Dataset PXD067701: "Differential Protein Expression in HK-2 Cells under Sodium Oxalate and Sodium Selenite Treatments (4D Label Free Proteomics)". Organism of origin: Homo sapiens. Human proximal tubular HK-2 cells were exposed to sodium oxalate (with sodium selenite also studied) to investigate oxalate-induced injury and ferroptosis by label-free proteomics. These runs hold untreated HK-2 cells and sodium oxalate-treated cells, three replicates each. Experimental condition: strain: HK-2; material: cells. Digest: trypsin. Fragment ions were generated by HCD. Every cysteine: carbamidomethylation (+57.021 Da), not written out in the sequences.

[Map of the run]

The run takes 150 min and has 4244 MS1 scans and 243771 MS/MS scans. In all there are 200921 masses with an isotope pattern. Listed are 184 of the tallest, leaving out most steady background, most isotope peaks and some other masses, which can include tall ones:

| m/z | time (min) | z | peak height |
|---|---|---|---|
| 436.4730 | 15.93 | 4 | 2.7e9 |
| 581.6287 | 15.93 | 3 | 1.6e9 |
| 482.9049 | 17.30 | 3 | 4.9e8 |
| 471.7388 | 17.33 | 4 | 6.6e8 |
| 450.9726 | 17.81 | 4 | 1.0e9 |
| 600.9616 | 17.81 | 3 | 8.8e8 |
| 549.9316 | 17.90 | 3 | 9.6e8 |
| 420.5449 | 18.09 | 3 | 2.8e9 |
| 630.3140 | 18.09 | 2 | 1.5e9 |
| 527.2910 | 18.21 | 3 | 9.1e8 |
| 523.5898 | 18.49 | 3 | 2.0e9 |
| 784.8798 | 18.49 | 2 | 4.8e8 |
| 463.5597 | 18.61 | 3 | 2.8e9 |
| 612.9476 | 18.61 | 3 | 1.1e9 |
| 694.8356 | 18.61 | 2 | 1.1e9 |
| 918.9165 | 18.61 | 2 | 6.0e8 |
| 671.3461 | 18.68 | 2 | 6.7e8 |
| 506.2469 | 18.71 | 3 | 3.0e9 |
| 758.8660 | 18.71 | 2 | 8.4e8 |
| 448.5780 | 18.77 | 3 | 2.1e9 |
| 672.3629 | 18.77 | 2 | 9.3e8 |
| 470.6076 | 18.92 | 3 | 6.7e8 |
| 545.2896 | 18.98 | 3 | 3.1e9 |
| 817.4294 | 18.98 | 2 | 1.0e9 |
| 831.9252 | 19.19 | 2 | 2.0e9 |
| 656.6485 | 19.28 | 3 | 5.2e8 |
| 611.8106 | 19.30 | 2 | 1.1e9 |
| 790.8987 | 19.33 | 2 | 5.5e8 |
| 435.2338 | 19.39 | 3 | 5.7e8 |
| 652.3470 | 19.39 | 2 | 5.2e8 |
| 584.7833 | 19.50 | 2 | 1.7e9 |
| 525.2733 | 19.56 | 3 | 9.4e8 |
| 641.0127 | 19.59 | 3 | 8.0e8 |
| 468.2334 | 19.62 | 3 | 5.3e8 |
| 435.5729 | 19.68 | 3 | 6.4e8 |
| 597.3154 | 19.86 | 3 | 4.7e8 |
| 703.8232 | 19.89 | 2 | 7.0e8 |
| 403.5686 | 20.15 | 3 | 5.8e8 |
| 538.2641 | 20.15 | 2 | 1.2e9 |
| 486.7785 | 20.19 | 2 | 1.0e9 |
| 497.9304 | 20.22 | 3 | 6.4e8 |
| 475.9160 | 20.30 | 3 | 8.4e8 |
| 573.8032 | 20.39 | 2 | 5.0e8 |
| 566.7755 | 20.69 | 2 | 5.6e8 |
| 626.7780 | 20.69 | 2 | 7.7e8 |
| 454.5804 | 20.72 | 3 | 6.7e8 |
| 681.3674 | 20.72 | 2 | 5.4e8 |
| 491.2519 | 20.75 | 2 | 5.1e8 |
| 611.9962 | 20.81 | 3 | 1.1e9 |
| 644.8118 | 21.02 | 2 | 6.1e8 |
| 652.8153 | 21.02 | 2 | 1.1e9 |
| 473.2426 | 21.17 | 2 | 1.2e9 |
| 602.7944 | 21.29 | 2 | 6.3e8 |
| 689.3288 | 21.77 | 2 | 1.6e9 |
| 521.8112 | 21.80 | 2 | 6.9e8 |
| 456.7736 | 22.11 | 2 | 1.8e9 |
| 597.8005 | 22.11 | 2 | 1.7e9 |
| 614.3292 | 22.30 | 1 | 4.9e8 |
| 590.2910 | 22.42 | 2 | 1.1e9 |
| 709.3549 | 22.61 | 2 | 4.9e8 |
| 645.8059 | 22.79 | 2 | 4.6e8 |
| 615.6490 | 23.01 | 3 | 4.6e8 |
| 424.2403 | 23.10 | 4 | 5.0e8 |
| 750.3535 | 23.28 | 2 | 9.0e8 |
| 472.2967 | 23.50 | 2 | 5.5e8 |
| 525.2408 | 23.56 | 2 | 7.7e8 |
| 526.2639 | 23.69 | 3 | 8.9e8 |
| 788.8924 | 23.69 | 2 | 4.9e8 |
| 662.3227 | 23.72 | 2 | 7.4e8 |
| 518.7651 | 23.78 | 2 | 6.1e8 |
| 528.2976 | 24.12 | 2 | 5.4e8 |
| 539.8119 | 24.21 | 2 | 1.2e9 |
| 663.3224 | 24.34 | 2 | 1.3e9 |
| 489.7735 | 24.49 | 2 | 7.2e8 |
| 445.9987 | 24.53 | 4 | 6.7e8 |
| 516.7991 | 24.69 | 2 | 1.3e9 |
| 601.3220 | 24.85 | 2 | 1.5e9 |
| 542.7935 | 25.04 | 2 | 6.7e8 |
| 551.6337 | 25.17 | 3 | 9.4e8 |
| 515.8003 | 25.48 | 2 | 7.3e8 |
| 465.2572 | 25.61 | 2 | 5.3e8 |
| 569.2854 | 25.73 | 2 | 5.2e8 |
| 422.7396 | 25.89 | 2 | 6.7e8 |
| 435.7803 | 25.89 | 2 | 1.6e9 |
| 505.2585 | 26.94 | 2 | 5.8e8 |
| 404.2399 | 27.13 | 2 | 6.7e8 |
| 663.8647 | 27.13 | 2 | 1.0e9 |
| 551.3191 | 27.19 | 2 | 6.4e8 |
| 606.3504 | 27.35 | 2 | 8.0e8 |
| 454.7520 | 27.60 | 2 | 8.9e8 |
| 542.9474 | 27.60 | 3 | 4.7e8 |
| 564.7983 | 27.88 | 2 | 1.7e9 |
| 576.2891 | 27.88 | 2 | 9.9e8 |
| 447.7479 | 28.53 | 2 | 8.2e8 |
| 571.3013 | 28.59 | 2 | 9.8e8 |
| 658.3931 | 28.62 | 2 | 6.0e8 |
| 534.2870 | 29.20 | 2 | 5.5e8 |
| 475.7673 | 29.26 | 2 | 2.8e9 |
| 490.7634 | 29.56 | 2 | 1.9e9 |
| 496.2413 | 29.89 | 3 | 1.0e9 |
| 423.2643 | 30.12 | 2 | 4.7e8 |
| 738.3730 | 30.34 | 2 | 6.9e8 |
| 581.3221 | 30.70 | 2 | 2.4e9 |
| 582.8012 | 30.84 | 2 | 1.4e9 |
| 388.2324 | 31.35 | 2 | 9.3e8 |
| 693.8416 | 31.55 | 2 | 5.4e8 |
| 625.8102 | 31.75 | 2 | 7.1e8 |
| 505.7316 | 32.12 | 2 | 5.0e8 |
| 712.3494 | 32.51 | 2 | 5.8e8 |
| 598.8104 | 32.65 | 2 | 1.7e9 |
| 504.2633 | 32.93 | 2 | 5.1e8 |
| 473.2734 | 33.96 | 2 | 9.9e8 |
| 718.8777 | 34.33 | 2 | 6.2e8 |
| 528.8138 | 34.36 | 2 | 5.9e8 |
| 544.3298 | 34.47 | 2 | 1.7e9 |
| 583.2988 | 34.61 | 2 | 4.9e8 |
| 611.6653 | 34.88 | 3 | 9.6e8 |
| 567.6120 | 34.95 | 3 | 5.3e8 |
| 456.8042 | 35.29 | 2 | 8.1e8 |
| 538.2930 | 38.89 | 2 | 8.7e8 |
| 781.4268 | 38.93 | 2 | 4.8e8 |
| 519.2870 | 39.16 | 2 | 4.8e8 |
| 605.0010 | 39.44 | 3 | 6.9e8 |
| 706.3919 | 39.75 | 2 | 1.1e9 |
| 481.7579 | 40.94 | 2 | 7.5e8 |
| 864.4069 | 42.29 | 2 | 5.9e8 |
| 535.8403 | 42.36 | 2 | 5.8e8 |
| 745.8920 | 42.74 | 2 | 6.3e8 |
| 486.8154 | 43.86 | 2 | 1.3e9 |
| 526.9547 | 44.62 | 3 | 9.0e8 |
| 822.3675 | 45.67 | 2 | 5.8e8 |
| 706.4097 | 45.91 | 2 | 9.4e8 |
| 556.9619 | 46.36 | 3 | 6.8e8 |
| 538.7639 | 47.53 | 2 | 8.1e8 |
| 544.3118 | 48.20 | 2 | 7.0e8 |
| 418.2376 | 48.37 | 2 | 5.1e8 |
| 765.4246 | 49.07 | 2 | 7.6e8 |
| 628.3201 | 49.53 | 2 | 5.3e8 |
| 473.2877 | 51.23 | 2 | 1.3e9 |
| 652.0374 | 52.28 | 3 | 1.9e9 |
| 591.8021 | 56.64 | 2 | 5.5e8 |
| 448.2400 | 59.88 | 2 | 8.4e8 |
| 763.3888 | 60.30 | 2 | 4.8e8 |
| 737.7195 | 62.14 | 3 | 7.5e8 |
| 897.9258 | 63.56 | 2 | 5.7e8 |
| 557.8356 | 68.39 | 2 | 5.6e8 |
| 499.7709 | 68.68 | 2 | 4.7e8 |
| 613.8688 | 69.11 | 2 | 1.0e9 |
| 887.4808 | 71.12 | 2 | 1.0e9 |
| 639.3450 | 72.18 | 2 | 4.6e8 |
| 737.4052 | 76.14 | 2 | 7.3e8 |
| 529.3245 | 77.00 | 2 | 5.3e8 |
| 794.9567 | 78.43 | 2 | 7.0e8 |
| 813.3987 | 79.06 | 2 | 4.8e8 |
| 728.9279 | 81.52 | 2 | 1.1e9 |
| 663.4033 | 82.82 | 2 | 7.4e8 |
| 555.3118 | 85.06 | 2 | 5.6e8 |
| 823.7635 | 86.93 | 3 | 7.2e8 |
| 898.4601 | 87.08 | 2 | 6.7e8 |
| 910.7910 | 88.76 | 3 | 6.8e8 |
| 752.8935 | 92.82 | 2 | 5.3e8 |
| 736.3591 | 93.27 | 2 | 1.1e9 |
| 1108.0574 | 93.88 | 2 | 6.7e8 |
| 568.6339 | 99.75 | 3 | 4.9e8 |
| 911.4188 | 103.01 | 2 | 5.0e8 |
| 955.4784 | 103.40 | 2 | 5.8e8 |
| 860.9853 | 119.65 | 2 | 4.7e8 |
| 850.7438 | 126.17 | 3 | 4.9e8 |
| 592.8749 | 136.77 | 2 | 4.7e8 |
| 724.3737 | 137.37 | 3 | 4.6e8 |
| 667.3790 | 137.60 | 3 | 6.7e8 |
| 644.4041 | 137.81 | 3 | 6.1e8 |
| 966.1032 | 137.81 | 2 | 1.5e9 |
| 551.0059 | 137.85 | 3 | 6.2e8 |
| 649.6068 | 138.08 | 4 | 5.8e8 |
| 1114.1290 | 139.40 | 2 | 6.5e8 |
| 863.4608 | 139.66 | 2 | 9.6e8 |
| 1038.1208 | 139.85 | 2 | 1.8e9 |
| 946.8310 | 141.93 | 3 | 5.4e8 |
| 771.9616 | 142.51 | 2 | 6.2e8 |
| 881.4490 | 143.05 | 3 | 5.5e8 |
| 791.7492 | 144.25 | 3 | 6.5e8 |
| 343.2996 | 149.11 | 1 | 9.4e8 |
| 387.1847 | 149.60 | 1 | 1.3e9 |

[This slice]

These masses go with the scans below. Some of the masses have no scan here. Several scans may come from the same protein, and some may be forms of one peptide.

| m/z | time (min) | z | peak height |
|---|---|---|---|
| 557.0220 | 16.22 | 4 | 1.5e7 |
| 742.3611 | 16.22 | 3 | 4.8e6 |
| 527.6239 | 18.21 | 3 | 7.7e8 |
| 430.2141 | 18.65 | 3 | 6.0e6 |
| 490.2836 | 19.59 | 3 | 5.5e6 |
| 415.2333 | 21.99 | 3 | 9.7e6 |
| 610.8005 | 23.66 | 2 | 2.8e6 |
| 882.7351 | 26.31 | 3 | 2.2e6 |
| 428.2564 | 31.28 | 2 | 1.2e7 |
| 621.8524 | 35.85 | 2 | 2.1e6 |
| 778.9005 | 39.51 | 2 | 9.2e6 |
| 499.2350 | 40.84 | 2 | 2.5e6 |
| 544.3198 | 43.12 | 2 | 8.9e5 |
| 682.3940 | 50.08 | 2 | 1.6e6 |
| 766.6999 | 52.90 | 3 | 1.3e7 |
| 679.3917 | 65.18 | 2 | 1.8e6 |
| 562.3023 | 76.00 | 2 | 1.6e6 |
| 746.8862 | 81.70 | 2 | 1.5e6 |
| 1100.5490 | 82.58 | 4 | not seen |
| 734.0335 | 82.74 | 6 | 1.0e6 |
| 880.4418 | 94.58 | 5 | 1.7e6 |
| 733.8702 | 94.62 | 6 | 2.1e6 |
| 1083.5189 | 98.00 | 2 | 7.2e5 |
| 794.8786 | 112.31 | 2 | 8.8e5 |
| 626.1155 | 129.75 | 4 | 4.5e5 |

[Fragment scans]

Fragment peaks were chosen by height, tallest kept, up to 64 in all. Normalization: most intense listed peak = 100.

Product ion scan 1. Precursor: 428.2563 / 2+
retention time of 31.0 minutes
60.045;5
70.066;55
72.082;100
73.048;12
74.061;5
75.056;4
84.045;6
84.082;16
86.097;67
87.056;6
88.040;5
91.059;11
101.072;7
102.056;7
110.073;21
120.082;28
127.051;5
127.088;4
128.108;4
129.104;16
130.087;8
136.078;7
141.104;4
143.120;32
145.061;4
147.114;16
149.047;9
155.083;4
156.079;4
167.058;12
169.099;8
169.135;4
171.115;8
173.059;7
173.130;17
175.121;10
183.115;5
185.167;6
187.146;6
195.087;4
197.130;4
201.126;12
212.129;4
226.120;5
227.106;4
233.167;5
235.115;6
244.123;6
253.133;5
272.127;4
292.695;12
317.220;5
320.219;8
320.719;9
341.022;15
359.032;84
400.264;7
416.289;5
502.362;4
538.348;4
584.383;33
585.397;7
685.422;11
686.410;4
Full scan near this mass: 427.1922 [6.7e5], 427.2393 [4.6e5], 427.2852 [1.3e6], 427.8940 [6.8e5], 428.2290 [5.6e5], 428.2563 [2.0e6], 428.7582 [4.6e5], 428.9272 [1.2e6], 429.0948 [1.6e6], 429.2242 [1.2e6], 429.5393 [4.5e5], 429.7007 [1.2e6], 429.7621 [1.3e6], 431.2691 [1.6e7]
Assigned peaks: no ion series assigned
Peptide: unknown

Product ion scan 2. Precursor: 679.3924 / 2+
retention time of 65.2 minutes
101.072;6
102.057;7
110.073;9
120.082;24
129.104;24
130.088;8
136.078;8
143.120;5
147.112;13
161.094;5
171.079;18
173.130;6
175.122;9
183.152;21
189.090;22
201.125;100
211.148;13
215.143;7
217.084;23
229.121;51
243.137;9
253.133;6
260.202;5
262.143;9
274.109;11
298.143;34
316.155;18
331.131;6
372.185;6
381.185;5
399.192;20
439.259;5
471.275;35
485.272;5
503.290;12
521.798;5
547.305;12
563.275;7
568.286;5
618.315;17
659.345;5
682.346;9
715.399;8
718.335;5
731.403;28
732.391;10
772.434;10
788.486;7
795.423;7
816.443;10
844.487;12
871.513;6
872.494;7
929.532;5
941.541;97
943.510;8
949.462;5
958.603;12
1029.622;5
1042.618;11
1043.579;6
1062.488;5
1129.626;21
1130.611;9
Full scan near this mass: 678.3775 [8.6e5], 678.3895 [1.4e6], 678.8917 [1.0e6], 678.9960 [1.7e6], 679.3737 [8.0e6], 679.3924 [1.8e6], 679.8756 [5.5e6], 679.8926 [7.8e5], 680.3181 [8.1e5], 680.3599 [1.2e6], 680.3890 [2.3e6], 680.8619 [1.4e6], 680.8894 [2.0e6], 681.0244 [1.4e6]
Assigned peaks:
- y1 +K, 147.112
- y2 +L, 260.202
- y5 +TDA, 547.305
- y7 +PA, 715.399
- y8 +T, 816.443
- y9 +L, 929.532
- y10 +L, 1042.618
- b2 +TD, 217.084
- b3 +V, 316.155
- y1-H2O, 129.104
- y1-NH3, 130.088
- b3-H2O, 298.143
- a2, 189.090
Peptide: TDVLLTPATDALK
How sure: near certain

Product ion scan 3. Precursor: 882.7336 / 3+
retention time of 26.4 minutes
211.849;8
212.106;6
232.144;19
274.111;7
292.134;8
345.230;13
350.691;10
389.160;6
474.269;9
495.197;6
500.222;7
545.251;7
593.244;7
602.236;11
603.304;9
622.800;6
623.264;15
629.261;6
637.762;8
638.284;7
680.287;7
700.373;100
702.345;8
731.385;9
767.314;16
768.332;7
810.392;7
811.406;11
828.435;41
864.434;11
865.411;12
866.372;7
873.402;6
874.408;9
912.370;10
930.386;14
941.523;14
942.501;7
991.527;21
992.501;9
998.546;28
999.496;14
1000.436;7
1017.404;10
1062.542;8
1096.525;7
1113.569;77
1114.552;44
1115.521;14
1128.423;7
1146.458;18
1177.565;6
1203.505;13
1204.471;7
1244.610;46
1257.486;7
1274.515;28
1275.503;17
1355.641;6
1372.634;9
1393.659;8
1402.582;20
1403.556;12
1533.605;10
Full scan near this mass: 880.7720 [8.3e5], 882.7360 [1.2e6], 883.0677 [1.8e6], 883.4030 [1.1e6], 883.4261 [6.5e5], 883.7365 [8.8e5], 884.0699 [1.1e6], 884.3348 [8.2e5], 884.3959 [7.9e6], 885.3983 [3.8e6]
Assigned peaks:
- y2 +GR, 232.144
- y3 +I, 345.230
- y4 +E, 474.269
- y5 +E, 603.304
- y6 +P, 700.373
- y6^2, 350.691
- y7 +Q, 828.435
- y8 +I, 941.523
- y9 +G, 998.546
- y10 +N[Deamidated], 1113.569
- y11 +M, 1244.610
- y11^2, 622.800
- y12 +Q, 1372.634
- b4, 495.197
- b5 +Q, 623.264
- b6 +G, 680.287
- b7 +S, 767.314
- b8 +Y, 930.386
- b9 +S, 1017.404
- b10 +E, 1146.458
- b11^2 +G, 602.236
- b12 +A, 1274.515
- b12^2, 637.762
- b13 +Q, 1402.582
- b14 +M, 1533.605
- y7-NH3, 811.406
- y10-NH3, 1096.525
- y12-NH3, 1355.641
- b8-H2O, 912.370
- b10-H2O, 1128.423
- b11-H2O^2, 593.244
- b12-NH3, 1257.486
- b12-NH3^2, 629.261
Peptide: DNQHQGSYSEGAQMN[Deamidated]GIQPEEIGR
How sure: very likely

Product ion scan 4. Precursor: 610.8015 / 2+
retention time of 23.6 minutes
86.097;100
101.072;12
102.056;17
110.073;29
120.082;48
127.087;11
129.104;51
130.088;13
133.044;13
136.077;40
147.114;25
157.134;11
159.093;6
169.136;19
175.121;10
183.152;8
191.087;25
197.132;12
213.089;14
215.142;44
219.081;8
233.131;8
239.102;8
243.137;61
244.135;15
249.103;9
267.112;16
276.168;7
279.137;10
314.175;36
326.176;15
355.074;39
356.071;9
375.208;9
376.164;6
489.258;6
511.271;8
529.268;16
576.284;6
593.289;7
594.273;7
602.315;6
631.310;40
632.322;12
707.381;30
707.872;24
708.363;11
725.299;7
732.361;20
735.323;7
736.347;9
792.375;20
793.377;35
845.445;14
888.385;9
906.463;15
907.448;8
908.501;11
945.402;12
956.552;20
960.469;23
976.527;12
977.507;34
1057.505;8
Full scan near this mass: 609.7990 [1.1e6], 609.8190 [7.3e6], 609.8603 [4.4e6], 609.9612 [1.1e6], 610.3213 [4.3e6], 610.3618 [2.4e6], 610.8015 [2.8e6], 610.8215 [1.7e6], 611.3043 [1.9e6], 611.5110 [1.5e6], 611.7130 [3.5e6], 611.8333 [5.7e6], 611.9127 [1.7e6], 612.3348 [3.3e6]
Assigned peaks:
- y1 +R, 175.121
- y2 +T, 276.168
- y5 +PEE, 631.310
- y6 +T, 732.361
- y7 +L, 845.445
- y8 +D, 960.469
- y9 +P, 1057.505
- y9^2, 529.268
- a2, 233.131
- int. PDL, 326.176
- imm. L/I, 86.097
- imm. E, 102.056
- imm. Y, 136.077
Peptide: YPDLTPEETR
How sure: very likely

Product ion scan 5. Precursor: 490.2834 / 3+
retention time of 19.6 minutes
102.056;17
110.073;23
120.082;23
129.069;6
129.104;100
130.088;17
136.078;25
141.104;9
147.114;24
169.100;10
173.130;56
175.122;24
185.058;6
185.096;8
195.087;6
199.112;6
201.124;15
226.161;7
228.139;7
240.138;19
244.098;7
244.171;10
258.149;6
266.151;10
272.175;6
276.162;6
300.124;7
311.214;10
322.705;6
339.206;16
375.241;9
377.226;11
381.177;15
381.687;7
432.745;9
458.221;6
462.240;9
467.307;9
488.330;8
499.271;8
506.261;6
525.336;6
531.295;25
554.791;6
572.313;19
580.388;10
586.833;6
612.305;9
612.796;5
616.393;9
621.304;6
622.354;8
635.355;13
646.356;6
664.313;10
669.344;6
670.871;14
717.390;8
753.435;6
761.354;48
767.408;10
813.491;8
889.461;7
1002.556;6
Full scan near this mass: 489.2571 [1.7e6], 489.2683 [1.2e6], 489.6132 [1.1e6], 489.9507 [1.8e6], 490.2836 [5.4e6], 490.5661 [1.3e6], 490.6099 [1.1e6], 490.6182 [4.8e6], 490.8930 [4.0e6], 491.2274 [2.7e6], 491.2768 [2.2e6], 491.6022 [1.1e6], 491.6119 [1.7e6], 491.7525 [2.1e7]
Assigned peaks:
- y1 +K, 147.114
- y2 +E, 276.162
- y3 +W, 462.240
- y6 +PSD, 761.354
- y6^2, 381.177
- y12^2, 670.871
- b5, 467.307
- b6 +L, 580.388
- y1-H2O, 129.104
- y1-NH3, 130.088
- y2-H2O, 258.149
- imm. E, 102.056
Peptide: KPAAVLKPSDWEK
How sure: near certain

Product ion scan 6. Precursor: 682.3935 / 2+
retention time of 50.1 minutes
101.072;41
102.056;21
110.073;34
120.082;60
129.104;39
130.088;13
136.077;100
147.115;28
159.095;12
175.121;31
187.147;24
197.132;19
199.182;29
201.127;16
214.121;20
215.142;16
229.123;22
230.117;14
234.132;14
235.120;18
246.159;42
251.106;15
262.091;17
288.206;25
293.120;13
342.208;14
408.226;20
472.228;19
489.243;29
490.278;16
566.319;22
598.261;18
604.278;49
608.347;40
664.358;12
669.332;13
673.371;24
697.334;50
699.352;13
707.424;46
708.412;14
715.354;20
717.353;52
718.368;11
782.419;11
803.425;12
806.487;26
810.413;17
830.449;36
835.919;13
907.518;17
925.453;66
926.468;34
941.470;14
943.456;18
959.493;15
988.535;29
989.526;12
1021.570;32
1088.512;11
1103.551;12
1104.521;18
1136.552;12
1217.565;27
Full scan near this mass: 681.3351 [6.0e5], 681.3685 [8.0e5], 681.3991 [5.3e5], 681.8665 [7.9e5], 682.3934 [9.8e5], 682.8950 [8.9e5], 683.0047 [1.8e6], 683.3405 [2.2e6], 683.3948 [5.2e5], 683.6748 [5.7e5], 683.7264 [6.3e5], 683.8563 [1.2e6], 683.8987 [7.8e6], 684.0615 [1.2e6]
Assigned peaks:
- y1 +K, 147.115
- y3 +NF, 408.226
- y5 +SI, 608.347
- y6 +V, 707.424
- y7 +V, 806.487
- y8 +T, 907.518
- y9 +N, 1021.570
- b2 +LT, 215.142
- y1-H2O, 129.104
- y1-NH3, 130.088
- y10-H2O^2, 566.319
- b2-H2O, 197.132
- a2, 187.147
- prec-H2O^2, 673.371
- imm. Q, 101.072
- imm. F, 120.082
Peptide: LTQNTVVSINFK
How sure: near certain

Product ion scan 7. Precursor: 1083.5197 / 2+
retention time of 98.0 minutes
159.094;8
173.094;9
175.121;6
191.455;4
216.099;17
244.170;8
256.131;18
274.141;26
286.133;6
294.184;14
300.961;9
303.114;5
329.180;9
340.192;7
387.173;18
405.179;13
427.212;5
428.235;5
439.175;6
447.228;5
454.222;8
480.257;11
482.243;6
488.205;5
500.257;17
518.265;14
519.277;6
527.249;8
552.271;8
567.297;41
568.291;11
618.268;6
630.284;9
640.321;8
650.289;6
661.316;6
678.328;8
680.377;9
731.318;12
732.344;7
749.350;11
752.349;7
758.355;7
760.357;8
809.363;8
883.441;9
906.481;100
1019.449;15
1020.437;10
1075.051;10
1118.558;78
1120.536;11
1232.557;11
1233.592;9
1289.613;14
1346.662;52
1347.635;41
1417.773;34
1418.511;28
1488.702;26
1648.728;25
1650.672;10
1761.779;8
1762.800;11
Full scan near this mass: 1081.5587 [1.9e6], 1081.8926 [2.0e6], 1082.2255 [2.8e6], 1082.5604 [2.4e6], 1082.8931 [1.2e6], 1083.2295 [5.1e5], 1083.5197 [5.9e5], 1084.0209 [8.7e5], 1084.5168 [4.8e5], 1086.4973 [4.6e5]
Assigned peaks:
- y2 +FK, 294.184
- y3 +W, 480.257
- y4 +S, 567.297
- y5 +I, 680.377
- y7 +PE, 906.481
- y9 +PD, 1118.558
- y11 +GN, 1289.613
- y12 +G, 1346.662
- y14 +AA, 1488.702
- y15 +C, 1648.728
- b2 +TA, 173.094
- b3 +T, 274.141
- b4 +M, 405.179
- b5 +L, 518.265
- b3-H2O, 256.131
- b4-H2O, 387.173
- b5-H2O, 500.257
- b7-H2O, 731.318
- int. CAA, 303.114
- int. PDPEI, 552.271
- imm. W, 159.094
Peptide: TATMLCAAGGNPDPEISWFK
How sure: near certain

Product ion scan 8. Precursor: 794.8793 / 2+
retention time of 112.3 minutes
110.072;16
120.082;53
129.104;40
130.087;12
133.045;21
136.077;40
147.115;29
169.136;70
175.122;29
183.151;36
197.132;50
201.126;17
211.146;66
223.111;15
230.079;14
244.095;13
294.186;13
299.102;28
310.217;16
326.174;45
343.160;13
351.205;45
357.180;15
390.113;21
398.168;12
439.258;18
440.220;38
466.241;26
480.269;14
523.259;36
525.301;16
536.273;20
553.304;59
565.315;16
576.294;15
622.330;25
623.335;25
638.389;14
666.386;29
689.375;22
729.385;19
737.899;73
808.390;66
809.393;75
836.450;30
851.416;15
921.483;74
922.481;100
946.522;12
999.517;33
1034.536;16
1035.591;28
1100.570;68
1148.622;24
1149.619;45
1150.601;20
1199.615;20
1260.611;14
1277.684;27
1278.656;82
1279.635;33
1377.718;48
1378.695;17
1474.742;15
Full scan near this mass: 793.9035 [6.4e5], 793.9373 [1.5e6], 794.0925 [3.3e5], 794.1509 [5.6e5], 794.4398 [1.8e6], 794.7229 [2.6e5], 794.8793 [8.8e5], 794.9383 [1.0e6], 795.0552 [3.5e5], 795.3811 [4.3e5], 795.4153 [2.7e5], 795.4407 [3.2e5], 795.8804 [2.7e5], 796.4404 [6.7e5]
Assigned peaks:
- y1 +R, 175.122
- y4 +QCL, 576.294
- y5 +L, 689.375
- y6 +F, 836.450
- y7 +Y, 999.517
- y8 +T, 1100.570
- y9 +V, 1199.615
- b2 +DN, 230.079
- b3 +C, 390.113
- imm. F, 120.082
- imm. C(cam), 133.045
- imm. Y, 136.077
Peptide: DNCVTYFLQCLR
How sure: near certain

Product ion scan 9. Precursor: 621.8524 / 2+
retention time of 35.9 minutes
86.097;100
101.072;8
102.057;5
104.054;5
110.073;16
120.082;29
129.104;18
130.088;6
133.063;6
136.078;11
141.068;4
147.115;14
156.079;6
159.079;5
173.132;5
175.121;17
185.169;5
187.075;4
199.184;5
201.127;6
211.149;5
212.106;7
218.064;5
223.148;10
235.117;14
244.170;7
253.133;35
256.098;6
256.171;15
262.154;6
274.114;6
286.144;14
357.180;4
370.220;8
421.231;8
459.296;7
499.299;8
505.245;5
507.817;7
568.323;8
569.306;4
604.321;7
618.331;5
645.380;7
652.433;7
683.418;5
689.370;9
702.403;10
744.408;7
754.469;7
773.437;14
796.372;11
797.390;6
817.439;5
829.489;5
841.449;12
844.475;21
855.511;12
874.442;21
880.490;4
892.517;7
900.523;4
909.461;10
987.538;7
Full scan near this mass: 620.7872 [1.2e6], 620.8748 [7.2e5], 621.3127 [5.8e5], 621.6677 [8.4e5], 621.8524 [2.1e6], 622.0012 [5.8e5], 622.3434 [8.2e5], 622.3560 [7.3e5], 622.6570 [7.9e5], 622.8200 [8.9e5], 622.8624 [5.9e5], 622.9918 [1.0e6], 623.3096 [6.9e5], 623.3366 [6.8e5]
Assigned peaks:
- y1 +R, 175.121
- y6, 702.403
- y7 +A, 773.437
- y8 +A, 844.475
- b3 +GDL, 286.144
- int. LAA, 256.171
- imm. L/I, 86.097
- imm. Q, 101.072
Peptide: GDLLAASQVVNR
How sure: very likely

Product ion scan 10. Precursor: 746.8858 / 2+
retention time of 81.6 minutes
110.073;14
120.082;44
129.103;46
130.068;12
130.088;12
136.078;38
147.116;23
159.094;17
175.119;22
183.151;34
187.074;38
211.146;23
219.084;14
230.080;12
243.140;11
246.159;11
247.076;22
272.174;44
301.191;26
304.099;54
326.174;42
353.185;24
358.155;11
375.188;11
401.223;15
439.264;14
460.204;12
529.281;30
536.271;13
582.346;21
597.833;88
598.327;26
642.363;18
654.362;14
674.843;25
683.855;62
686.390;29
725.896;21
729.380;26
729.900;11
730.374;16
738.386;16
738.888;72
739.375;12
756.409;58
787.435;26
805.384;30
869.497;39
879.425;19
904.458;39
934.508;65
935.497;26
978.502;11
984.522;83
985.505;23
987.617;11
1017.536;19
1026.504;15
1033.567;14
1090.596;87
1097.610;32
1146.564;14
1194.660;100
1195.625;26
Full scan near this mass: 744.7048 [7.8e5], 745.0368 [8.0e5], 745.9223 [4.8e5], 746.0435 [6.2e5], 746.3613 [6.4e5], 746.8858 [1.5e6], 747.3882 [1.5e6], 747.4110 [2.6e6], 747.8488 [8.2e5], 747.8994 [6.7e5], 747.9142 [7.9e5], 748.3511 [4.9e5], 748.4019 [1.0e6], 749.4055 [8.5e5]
Assigned peaks:
- y1 +R, 175.119
- y2 +A, 246.159
- y6, 686.390
- y7 +T, 787.435
- y8 +F, 934.508
- y9 +V, 1033.567
- y10 +G, 1090.596
- b2 +DM, 247.076
- b3 +G, 304.099
- a2, 219.084
- imm. F, 120.082
Peptide: DMGVGVFTPTIEAR
How sure: near certain

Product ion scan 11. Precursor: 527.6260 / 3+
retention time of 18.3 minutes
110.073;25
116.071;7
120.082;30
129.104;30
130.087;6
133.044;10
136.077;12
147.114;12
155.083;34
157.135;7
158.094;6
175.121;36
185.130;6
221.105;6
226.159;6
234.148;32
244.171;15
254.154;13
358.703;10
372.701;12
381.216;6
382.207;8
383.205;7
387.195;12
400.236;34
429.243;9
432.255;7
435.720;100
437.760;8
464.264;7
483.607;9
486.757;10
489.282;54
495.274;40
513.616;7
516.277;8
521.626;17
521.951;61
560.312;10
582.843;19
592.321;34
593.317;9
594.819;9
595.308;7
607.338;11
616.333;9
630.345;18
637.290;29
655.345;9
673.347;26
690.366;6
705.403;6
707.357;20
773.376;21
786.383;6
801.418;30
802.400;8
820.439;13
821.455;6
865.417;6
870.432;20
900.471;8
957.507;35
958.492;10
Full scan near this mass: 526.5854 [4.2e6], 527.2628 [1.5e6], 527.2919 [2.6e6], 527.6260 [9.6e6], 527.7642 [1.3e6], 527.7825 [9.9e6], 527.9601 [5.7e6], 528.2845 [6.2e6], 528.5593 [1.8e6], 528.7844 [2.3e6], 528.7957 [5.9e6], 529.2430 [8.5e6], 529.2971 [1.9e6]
Assigned peaks:
- y1 +R, 175.121
- y4 +AAF, 464.264
- y5 +Q, 592.321
- y6 +D, 707.357
- y7 +L, 820.439
- y8 +H, 957.507
- y12^3, 489.282
- b6^2, 381.216
- b7^2 +L, 437.760
- b8^2 +D, 495.274
- b10^2 +QA, 594.819
- b11^2 +A, 630.345
- y1-NH3, 158.094
- b5-NH3, 607.338
- b6-NH3^2, 372.701
- b7-NH3^2, 429.243
- b8-NH3^2, 486.757
- prec-H2O^3, 521.626
- prec-NH3^3, 521.951
- int. PVHLDQ, 690.366
- imm. H, 110.073
- imm. F, 120.082
Peptide: DRRPVHLDQAAFR
How sure: near certain

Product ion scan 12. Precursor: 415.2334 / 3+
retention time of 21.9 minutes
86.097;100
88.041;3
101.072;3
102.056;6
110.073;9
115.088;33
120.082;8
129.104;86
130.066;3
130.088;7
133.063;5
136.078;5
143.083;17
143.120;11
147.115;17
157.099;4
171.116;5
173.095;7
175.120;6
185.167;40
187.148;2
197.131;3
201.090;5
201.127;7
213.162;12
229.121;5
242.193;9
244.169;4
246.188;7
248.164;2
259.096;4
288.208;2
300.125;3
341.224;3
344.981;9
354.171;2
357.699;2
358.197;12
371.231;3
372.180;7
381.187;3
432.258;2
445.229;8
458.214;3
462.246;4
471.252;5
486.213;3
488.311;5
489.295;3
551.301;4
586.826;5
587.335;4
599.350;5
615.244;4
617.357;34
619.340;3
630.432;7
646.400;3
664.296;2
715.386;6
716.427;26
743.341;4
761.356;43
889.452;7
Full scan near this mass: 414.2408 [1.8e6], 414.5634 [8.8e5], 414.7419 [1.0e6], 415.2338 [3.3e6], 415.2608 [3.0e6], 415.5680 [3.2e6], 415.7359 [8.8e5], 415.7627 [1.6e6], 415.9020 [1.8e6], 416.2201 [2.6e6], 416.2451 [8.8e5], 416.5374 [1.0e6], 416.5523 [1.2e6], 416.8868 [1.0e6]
Assigned peaks:
- y1 +K, 147.115
- y5, 664.296
- y6 +P, 761.356
- y7 +K, 889.452
- y7^2, 445.229
- y10^2 +AVL, 586.826
- b2 +AA, 143.083
- y1-H2O, 129.104
- y1-NH3, 130.088
- y6-H2O, 743.341
- y6-H2O^2, 372.180
- a2, 115.088
- int. PSD, 300.125
- int. PSDWE, 615.244
- imm. L/I, 86.097
- imm. D, 88.041
- imm. E, 102.056
Peptide: AAVLKPSDWEK
How sure: near certain

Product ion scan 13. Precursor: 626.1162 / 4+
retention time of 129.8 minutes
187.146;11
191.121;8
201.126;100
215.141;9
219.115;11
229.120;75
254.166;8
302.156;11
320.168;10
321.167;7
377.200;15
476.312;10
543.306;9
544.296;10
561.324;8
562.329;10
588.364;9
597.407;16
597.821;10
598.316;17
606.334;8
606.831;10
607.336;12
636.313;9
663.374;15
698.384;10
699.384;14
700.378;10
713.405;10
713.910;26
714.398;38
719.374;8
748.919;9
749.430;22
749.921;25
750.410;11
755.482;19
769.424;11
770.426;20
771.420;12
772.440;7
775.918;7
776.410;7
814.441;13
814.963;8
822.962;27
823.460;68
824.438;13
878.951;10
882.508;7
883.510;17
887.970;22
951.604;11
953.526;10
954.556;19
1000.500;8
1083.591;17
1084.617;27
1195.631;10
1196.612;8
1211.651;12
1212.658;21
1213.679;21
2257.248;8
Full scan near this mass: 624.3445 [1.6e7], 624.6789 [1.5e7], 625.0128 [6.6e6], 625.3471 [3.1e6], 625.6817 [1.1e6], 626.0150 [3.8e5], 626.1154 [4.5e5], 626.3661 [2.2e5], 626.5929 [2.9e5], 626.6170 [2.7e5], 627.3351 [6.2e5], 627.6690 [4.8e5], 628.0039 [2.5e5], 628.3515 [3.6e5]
Assigned peaks:
- y5, 597.407
- y7 +SA, 755.482
- y9 +PV, 951.604
- y9^2, 476.312
- b7, 699.384
- b9 +WD, 1000.500
- b11 +VP, 1196.612
- b14^2 +SPG, 719.374
- b15^2 +L, 775.918
- b16^2 +P, 824.438
Peptide: PRPPPGPWDVPSPGLPVSAPILVR
How sure: very likely

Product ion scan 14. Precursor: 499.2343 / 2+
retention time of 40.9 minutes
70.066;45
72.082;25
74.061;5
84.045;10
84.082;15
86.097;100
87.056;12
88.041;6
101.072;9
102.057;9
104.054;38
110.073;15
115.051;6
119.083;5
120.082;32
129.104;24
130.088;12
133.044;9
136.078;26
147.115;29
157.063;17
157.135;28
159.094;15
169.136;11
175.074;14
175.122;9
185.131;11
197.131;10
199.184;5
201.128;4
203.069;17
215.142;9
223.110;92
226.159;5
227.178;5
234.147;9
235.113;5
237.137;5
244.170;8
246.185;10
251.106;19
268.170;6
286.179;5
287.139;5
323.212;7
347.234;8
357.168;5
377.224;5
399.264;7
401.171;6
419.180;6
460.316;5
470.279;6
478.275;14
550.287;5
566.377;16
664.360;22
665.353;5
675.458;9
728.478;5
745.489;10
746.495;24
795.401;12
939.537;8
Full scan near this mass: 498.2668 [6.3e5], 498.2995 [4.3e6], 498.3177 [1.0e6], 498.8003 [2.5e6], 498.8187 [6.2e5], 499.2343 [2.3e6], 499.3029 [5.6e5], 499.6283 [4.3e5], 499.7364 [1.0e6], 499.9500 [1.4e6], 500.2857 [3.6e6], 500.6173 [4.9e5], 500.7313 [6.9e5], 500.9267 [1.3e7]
Assigned peaks:
- y1 +K, 147.115
- y2 +V, 246.185
- y3 +M, 377.224
- y4 +T, 478.275
- y5 +W, 664.360
- y6 +M, 795.401
- b2 +SD, 203.069
- y1-H2O, 129.104
- y1-NH3, 130.088
- a2, 175.074
- int. MWT-H2O, 401.171
- int. MWT, 419.180
- imm. V, 72.082
- imm. T, 74.061
- imm. K-NH3, 84.082
- imm. D, 88.041
- imm. M, 104.054
- imm. W, 159.094
Peptide: SDMWTMVK
How sure: near certain

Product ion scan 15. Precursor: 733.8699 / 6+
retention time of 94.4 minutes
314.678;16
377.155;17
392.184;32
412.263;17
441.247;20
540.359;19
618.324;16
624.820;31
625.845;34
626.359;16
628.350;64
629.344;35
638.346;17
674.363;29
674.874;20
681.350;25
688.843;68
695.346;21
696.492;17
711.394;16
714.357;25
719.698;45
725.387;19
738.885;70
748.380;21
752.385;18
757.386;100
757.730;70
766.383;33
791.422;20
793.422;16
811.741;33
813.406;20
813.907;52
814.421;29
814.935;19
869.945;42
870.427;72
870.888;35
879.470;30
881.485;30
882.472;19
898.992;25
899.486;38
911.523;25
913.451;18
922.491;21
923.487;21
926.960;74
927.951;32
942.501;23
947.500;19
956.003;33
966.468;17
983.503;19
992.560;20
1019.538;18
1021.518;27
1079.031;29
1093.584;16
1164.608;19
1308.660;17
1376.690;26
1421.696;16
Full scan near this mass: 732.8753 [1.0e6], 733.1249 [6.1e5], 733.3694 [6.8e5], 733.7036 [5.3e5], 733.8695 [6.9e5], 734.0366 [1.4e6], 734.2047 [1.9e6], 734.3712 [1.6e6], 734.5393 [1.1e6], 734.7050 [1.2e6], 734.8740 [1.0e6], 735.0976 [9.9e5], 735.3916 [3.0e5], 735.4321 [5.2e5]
Assigned peaks:
- y4, 412.263
- y5 +K, 540.359
- y8 +PED, 881.485
- y8^2, 441.247
- y12, 1376.690
- y12^2, 688.843
- y14^2 +IH, 813.907
- y17^2 +NGI, 956.003
- y18^2 +M, 1021.518
- y18^3, 681.350
- y19^2 +D, 1079.031
- y19^3, 719.698
- y20^3 +L, 757.386
- y21^3 +Y, 811.741
- b9, 922.491
- b12^2 +PND, 624.820
- b13^2 +V, 674.363
- b14^2 +E, 738.885
- b16^2 +FD, 869.945
- b17^2 +N, 926.960
- b18^2 +L, 983.503
- y6-NH3, 638.346
- y13-H2O^2, 748.380
- y17-NH3^2, 947.500
- int. YLD, 392.184
- b9 isotope, 923.487
Peptide: IPVDASKPNPNDVEFDNLYLDMNGIIHPCTHPEDKPAPK
How sure: very likely

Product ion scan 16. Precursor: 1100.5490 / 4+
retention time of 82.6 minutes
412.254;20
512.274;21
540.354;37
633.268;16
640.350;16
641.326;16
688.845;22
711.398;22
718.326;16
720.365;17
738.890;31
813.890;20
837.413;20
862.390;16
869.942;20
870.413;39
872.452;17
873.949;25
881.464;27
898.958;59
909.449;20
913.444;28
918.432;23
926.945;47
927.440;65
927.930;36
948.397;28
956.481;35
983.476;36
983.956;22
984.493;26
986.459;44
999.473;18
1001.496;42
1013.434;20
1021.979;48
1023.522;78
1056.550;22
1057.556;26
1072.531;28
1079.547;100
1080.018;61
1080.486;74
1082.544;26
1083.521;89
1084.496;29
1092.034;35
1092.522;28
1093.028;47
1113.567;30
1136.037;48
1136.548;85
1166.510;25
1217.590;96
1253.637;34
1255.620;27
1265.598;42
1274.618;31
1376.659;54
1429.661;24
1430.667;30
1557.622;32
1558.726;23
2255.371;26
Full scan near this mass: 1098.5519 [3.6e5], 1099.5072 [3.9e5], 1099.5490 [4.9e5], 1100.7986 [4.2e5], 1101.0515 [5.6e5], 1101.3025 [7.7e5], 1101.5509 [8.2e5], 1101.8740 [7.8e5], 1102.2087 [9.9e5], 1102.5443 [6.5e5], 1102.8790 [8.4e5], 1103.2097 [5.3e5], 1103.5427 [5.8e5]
Against scan 15, the neutral mass is about 0.99 Da heavier. Recurring here: that scan's b17^2, y4, y5 and y12^2. Moved by the same mass, divided by the ion's charge: scan 15's y17^2 to 956.481.
Assigned peaks:
- y4, 412.254
- y5 +K, 540.354
- y8 +PED, 881.464
- y12, 1376.659
- y12^2, 688.845
- y16^2, 898.958
- y17^2 +N[Deamidated], 956.481
- y18^2 +M, 1021.979
- y20^2 +LD, 1136.037
- y21^2 +Y, 1217.590
- b7, 711.398
- b17^2, 926.945
- b18^2 +L, 983.476
- y9-NH3, 1001.496
- y22-NH3^2, 1265.598
- b17-NH3^2, 918.432
- b17^2 isotope, 927.440
- y20^2 isotope, 1136.548
Peptide: IPVDASKPNPNDVEFDNLYLDMN[Deamidated]GIIHPCTHPEDKPAPK
How sure: very likely

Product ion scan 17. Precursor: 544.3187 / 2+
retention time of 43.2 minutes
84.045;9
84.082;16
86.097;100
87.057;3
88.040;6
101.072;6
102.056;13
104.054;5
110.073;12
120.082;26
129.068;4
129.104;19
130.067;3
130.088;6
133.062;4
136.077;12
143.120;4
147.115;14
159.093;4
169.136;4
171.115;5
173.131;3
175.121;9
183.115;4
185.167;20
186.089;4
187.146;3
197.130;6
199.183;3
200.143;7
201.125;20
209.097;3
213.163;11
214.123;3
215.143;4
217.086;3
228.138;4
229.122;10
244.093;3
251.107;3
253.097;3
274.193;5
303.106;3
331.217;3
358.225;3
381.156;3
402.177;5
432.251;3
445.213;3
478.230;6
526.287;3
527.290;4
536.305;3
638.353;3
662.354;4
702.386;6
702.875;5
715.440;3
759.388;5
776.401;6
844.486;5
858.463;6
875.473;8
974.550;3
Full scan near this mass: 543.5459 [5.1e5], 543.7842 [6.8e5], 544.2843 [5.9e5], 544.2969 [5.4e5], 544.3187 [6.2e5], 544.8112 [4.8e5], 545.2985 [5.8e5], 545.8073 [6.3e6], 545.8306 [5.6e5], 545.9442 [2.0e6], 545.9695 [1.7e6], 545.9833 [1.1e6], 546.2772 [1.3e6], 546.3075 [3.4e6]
Assigned peaks:
- y1 +K, 147.115
- y4 +DVA, 432.251
- y6 +MV, 662.354
- y7 +N, 776.401
- y8 +V, 875.473
- b2 +VI, 213.163
- y1-H2O, 129.104
- y1-NH3, 130.088
- y2-H2O, 200.143
- y2-NH3, 201.125
- y7-NH3, 759.388
- y8-NH3, 858.463
- a2, 185.167
- int. MVDV, 445.213
- imm. K-NH3, 84.082
- imm. L/I, 86.097
- imm. N, 87.057
- imm. D, 88.040
- imm. M, 104.054
Peptide: VIVNMVDVAK
How sure: near certain

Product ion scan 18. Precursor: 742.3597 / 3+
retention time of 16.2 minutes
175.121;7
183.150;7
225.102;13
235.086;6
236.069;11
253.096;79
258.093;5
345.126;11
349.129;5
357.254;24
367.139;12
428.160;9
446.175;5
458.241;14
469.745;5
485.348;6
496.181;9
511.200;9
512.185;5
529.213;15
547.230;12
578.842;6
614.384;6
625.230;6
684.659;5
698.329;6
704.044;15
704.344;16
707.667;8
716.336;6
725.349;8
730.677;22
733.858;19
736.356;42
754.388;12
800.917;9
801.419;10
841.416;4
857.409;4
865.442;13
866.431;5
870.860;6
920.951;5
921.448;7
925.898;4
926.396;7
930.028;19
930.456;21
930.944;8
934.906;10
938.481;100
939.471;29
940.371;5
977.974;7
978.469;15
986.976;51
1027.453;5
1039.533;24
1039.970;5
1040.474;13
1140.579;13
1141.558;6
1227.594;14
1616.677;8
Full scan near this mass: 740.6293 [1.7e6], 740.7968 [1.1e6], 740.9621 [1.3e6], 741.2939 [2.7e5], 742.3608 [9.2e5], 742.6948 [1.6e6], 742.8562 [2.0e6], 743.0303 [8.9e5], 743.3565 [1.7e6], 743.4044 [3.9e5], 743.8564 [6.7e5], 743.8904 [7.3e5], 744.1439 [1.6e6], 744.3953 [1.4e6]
Assigned peaks:
- y3 +PIK, 357.254
- y4 +K, 485.348
- y5 +E, 614.384
- y10^2, 578.842
- y14^2, 800.917
- y15^2 +E, 865.442
- y17^2 +NE, 986.976
- b2 +DH, 253.096
- b3 +N, 367.139
- b4 +E, 496.181
- b5 +E, 625.230
- b15^2, 870.860
- b16^2 +K, 934.906
- b18^2 +PI, 1039.970
- y16-H2O^2, 920.951
- y16-NH3^2, 921.448
- y17-H2O^2, 977.974
- y17-NH3^2, 978.469
- b2-H2O, 235.086
- b3-H2O, 349.129
- b16-H2O^2, 925.898
- b16-NH3^2, 926.396
- a2, 225.102
- prec-H2O^3, 736.356
- y14^2 isotope, 801.419
Peptide: DHNEEEGEETGLRDEKPIK
How sure: near certain

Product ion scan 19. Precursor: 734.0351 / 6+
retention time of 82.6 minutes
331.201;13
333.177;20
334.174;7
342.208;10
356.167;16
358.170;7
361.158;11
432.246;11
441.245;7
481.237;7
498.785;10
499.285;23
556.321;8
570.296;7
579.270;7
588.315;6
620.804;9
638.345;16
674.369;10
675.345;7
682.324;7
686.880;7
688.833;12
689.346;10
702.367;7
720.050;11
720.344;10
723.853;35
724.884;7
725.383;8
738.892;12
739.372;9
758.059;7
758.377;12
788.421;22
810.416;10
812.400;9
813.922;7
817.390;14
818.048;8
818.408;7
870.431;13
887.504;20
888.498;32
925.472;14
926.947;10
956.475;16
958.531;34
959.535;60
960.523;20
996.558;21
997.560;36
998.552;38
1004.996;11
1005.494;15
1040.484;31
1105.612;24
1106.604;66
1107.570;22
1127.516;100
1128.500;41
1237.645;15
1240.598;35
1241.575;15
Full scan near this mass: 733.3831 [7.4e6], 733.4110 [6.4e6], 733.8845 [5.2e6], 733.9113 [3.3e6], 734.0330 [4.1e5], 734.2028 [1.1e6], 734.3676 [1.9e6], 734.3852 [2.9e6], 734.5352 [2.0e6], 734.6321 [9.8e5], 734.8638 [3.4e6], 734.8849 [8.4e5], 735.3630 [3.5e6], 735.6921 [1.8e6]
Assigned peaks: no ion series assigned
Peptide: not identified

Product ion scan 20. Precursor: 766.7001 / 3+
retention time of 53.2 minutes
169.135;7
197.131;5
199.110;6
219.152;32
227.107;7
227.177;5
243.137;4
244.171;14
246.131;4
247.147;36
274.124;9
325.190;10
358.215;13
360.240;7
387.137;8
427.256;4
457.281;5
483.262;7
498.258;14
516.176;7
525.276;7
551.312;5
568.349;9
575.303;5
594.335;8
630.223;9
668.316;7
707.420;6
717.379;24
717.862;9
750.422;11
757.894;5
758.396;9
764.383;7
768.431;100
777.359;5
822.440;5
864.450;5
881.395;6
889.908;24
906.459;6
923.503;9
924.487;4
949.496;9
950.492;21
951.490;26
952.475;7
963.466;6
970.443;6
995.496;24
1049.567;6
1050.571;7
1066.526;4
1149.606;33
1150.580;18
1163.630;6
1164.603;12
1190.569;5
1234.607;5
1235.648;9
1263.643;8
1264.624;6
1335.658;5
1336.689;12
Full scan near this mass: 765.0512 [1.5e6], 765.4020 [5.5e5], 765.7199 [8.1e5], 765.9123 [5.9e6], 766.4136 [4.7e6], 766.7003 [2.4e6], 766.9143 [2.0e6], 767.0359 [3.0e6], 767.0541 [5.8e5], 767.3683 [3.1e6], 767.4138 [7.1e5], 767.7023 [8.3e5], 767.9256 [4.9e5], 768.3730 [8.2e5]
Assigned peaks:
- y2 +PK, 244.171
- y3 +N, 358.215
- y4 +V, 457.281
- y5 +H, 594.335
- y6 +L, 707.420
- y7 +D, 822.440
- y8 +T, 923.503
- y10 +PE, 1149.606
- y10^2, 575.303
- y11 +N, 1263.643
- y15^2, 889.908
- b2 +FV, 247.147
- y8-NH3, 906.459
- y15-NH3^2, 881.395
- a2, 219.152
- int. CPE, 387.137
- int. PECE, 516.176
- int. PECEN, 630.223
Peptide: FVLCPECENPETDLHVNPK
How sure: near certain

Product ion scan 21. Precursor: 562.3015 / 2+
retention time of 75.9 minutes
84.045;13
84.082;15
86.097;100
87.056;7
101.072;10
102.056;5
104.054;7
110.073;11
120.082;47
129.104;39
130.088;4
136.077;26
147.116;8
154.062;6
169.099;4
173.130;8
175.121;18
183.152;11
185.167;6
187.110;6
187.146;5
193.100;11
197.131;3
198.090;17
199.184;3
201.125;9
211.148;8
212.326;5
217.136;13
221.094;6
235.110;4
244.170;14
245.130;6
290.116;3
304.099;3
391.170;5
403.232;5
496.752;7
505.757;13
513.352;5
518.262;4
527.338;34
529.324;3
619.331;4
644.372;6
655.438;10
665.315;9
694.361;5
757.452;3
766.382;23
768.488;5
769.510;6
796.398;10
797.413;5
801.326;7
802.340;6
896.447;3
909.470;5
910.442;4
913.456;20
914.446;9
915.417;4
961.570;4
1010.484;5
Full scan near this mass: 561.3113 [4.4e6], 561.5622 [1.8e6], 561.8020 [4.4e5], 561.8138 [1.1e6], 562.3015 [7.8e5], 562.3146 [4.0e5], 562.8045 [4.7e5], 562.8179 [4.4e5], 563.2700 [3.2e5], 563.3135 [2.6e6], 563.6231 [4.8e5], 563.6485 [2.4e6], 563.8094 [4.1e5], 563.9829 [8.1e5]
Assigned peaks:
- y1 +R, 175.121
- y3 +VE, 403.232
- y4 +D, 518.262
- y5 +F, 665.315
- y6 +T, 766.382
- y7 +F, 913.456
- y8 +P, 1010.484
- y8^2, 505.757
- b2 +LP, 211.148
- y8-H2O^2, 496.752
- a2, 183.152
- imm. E-H2O, 84.045
- imm. L/I, 86.097
- imm. E, 102.056
- imm. F, 120.082
Peptide: LPFTFDVER
How sure: near certain

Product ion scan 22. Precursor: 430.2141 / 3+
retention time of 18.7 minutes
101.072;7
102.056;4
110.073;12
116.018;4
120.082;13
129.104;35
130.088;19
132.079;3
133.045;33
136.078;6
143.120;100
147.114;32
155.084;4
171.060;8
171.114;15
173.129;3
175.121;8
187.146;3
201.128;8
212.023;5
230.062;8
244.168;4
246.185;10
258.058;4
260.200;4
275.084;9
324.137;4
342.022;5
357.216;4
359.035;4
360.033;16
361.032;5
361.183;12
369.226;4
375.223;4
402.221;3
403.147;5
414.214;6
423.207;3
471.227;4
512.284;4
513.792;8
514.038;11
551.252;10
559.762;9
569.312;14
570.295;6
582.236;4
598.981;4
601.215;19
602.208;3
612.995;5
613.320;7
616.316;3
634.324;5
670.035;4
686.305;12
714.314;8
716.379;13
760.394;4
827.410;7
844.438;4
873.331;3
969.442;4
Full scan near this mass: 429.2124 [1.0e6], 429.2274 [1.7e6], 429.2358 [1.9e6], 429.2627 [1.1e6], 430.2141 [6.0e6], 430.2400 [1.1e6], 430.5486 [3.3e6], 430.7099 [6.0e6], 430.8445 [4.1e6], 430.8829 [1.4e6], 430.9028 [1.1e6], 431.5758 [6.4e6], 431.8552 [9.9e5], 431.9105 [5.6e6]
Assigned peaks:
- y1 +K, 147.114
- y2 +V, 246.185
- y3 +E, 375.223
- y4 +H, 512.284
- y5 +G, 569.312
- y6 +F, 716.379
- y7 +Q, 844.438
- y9^2 +CN, 559.762
- b2 +GL, 171.114
- y1-H2O, 129.104
- y1-NH3, 130.088
- y3-H2O, 357.216
- y7-NH3, 827.410
- y7-NH3^2, 414.214
- y8-NH3^2, 471.227
- y9-NH3^2, 551.252
- a2, 143.120
- int. CN, 275.084
- imm. Q, 101.072
- imm. E, 102.056
- imm. H, 110.073
- imm. F, 120.082
- imm. C(cam), 133.045
Peptide: GLCNQFGHEVK
How sure: near certain

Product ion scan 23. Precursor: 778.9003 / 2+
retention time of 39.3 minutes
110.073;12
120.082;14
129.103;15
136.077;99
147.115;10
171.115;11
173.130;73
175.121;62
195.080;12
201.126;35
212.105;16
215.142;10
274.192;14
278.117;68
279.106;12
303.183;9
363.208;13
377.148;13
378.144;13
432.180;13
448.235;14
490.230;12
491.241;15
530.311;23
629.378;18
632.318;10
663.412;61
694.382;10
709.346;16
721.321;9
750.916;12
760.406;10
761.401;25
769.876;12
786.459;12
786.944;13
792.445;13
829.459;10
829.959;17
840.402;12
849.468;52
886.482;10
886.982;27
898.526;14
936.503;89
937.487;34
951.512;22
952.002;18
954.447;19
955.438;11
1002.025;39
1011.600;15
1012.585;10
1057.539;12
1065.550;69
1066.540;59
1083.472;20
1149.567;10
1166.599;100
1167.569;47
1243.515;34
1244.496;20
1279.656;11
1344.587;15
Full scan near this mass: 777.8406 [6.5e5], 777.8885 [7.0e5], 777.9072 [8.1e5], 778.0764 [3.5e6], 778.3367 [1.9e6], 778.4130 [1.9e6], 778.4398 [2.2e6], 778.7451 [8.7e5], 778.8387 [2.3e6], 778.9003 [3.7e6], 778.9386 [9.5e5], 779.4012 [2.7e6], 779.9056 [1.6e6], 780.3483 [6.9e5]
Assigned peaks:
- y1 +R, 175.121
- y2 +Q, 303.183
- y4 +NL, 530.311
- y5 +V, 629.378
- y6 +Y, 792.445
- y7 +G, 849.468
- y8 +S, 936.503
- y9 +E, 1065.550
- y10 +T, 1166.599
- b3 +GGY, 278.117
- y10-NH3, 1149.567
- imm. Y, 136.077
Peptide: GGYLTESGYVNLQR
How sure: near certain

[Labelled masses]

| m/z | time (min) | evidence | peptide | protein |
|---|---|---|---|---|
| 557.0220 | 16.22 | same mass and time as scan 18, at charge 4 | DHNEEEGEETGLRDEKPIK | LRRFIP1 |
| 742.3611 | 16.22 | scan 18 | DHNEEEGEETGLRDEKPIK | LRRFIP1 |
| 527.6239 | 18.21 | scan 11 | DRRPVHLDQAAFR | XRN2 |
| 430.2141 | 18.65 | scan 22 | GLCNQFGHEVK | XRN2 |
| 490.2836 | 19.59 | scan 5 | KPAAVLKPSDWEK | XRN2 |
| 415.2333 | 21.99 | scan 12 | AAVLKPSDWEK | XRN2 |
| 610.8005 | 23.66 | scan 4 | YPDLTPEETR | XRN2 |
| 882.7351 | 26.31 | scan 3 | DNQHQGSYSEGAQMN[Deamidated]GIQPEEIGR | USO1 |
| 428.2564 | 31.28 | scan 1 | unlabelled | - |
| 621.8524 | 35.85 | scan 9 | GDLLAASQVVNR | NUP93 |
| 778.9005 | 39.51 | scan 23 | GGYLTESGYVNLQR | XRN2 |
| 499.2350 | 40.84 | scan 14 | SDMWTMVK | NUP93 |
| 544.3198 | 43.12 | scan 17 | VIVNMVDVAK | EIF5 |
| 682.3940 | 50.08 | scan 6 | LTQNTVVSINFK | XRN2 |
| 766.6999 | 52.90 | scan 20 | FVLCPECENPETDLHVNPK | EIF5 |
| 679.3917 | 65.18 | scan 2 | TDVLLTPATDALK | NUP93 |
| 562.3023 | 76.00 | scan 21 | LPFTFDVER | XRN2 |
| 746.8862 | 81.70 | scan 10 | DMGVGVFTPTIEAR | PTPRF |
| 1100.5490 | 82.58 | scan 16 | IPVDASKPNPNDVEFDNLYLDMN[Deamidated]GIIHPCTHPEDKPAPK | XRN2 |
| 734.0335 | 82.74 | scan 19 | unlabelled | - |
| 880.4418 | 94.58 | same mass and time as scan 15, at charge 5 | IPVDASKPNPNDVEFDNLYLDMNGIIHPCTHPEDKPAPK | XRN2 |
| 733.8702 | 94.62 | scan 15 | IPVDASKPNPNDVEFDNLYLDMNGIIHPCTHPEDKPAPK | XRN2 |
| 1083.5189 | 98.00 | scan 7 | TATMLCAAGGNPDPEISWFK | PTPRF |
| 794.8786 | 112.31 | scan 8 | DNCVTYFLQCLR | CGAS |
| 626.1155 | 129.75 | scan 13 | PRPPPGPWDVPSPGLPVSAPILVR | CGAS |

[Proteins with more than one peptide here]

- Scans 2, 9 and 14: 3 peptides of Nuclear pore complex protein Nup93 (NUP93, Q8N1F7). These scans cover residues 221-228, 231-243 and 329-340 of its 819 residues.
- Scans 4, 5, 6, 11, 12, 15, 16, 21, 22 and 23: 9 peptides of 5'-3' exoribonuclease 2 (XRN2, Q9H0D6). These scans cover residues 34-72, 264-274, 322-330, 375-388, 666-675, 745-756, 776-788 and 804-816 of its 950 residues.
- Scans 7 and 10: 2 peptides of Receptor-type tyrosine-protein phosphatase F (PTPRF, P10586). These scans cover residues 151-170 and 587-600 of its 1907 residues.
- Scans 8 and 13: 2 peptides of Cyclic GMP-AMP synthase (CGAS, Q8N884). These scans cover residues 132-155 and 465-476 of its 522 residues.
- Scans 17 and 20: 2 peptides of Eukaryotic translation initiation factor 5 (EIF5, P55010). These scans cover residues 35-44 and 96-114 of its 431 residues.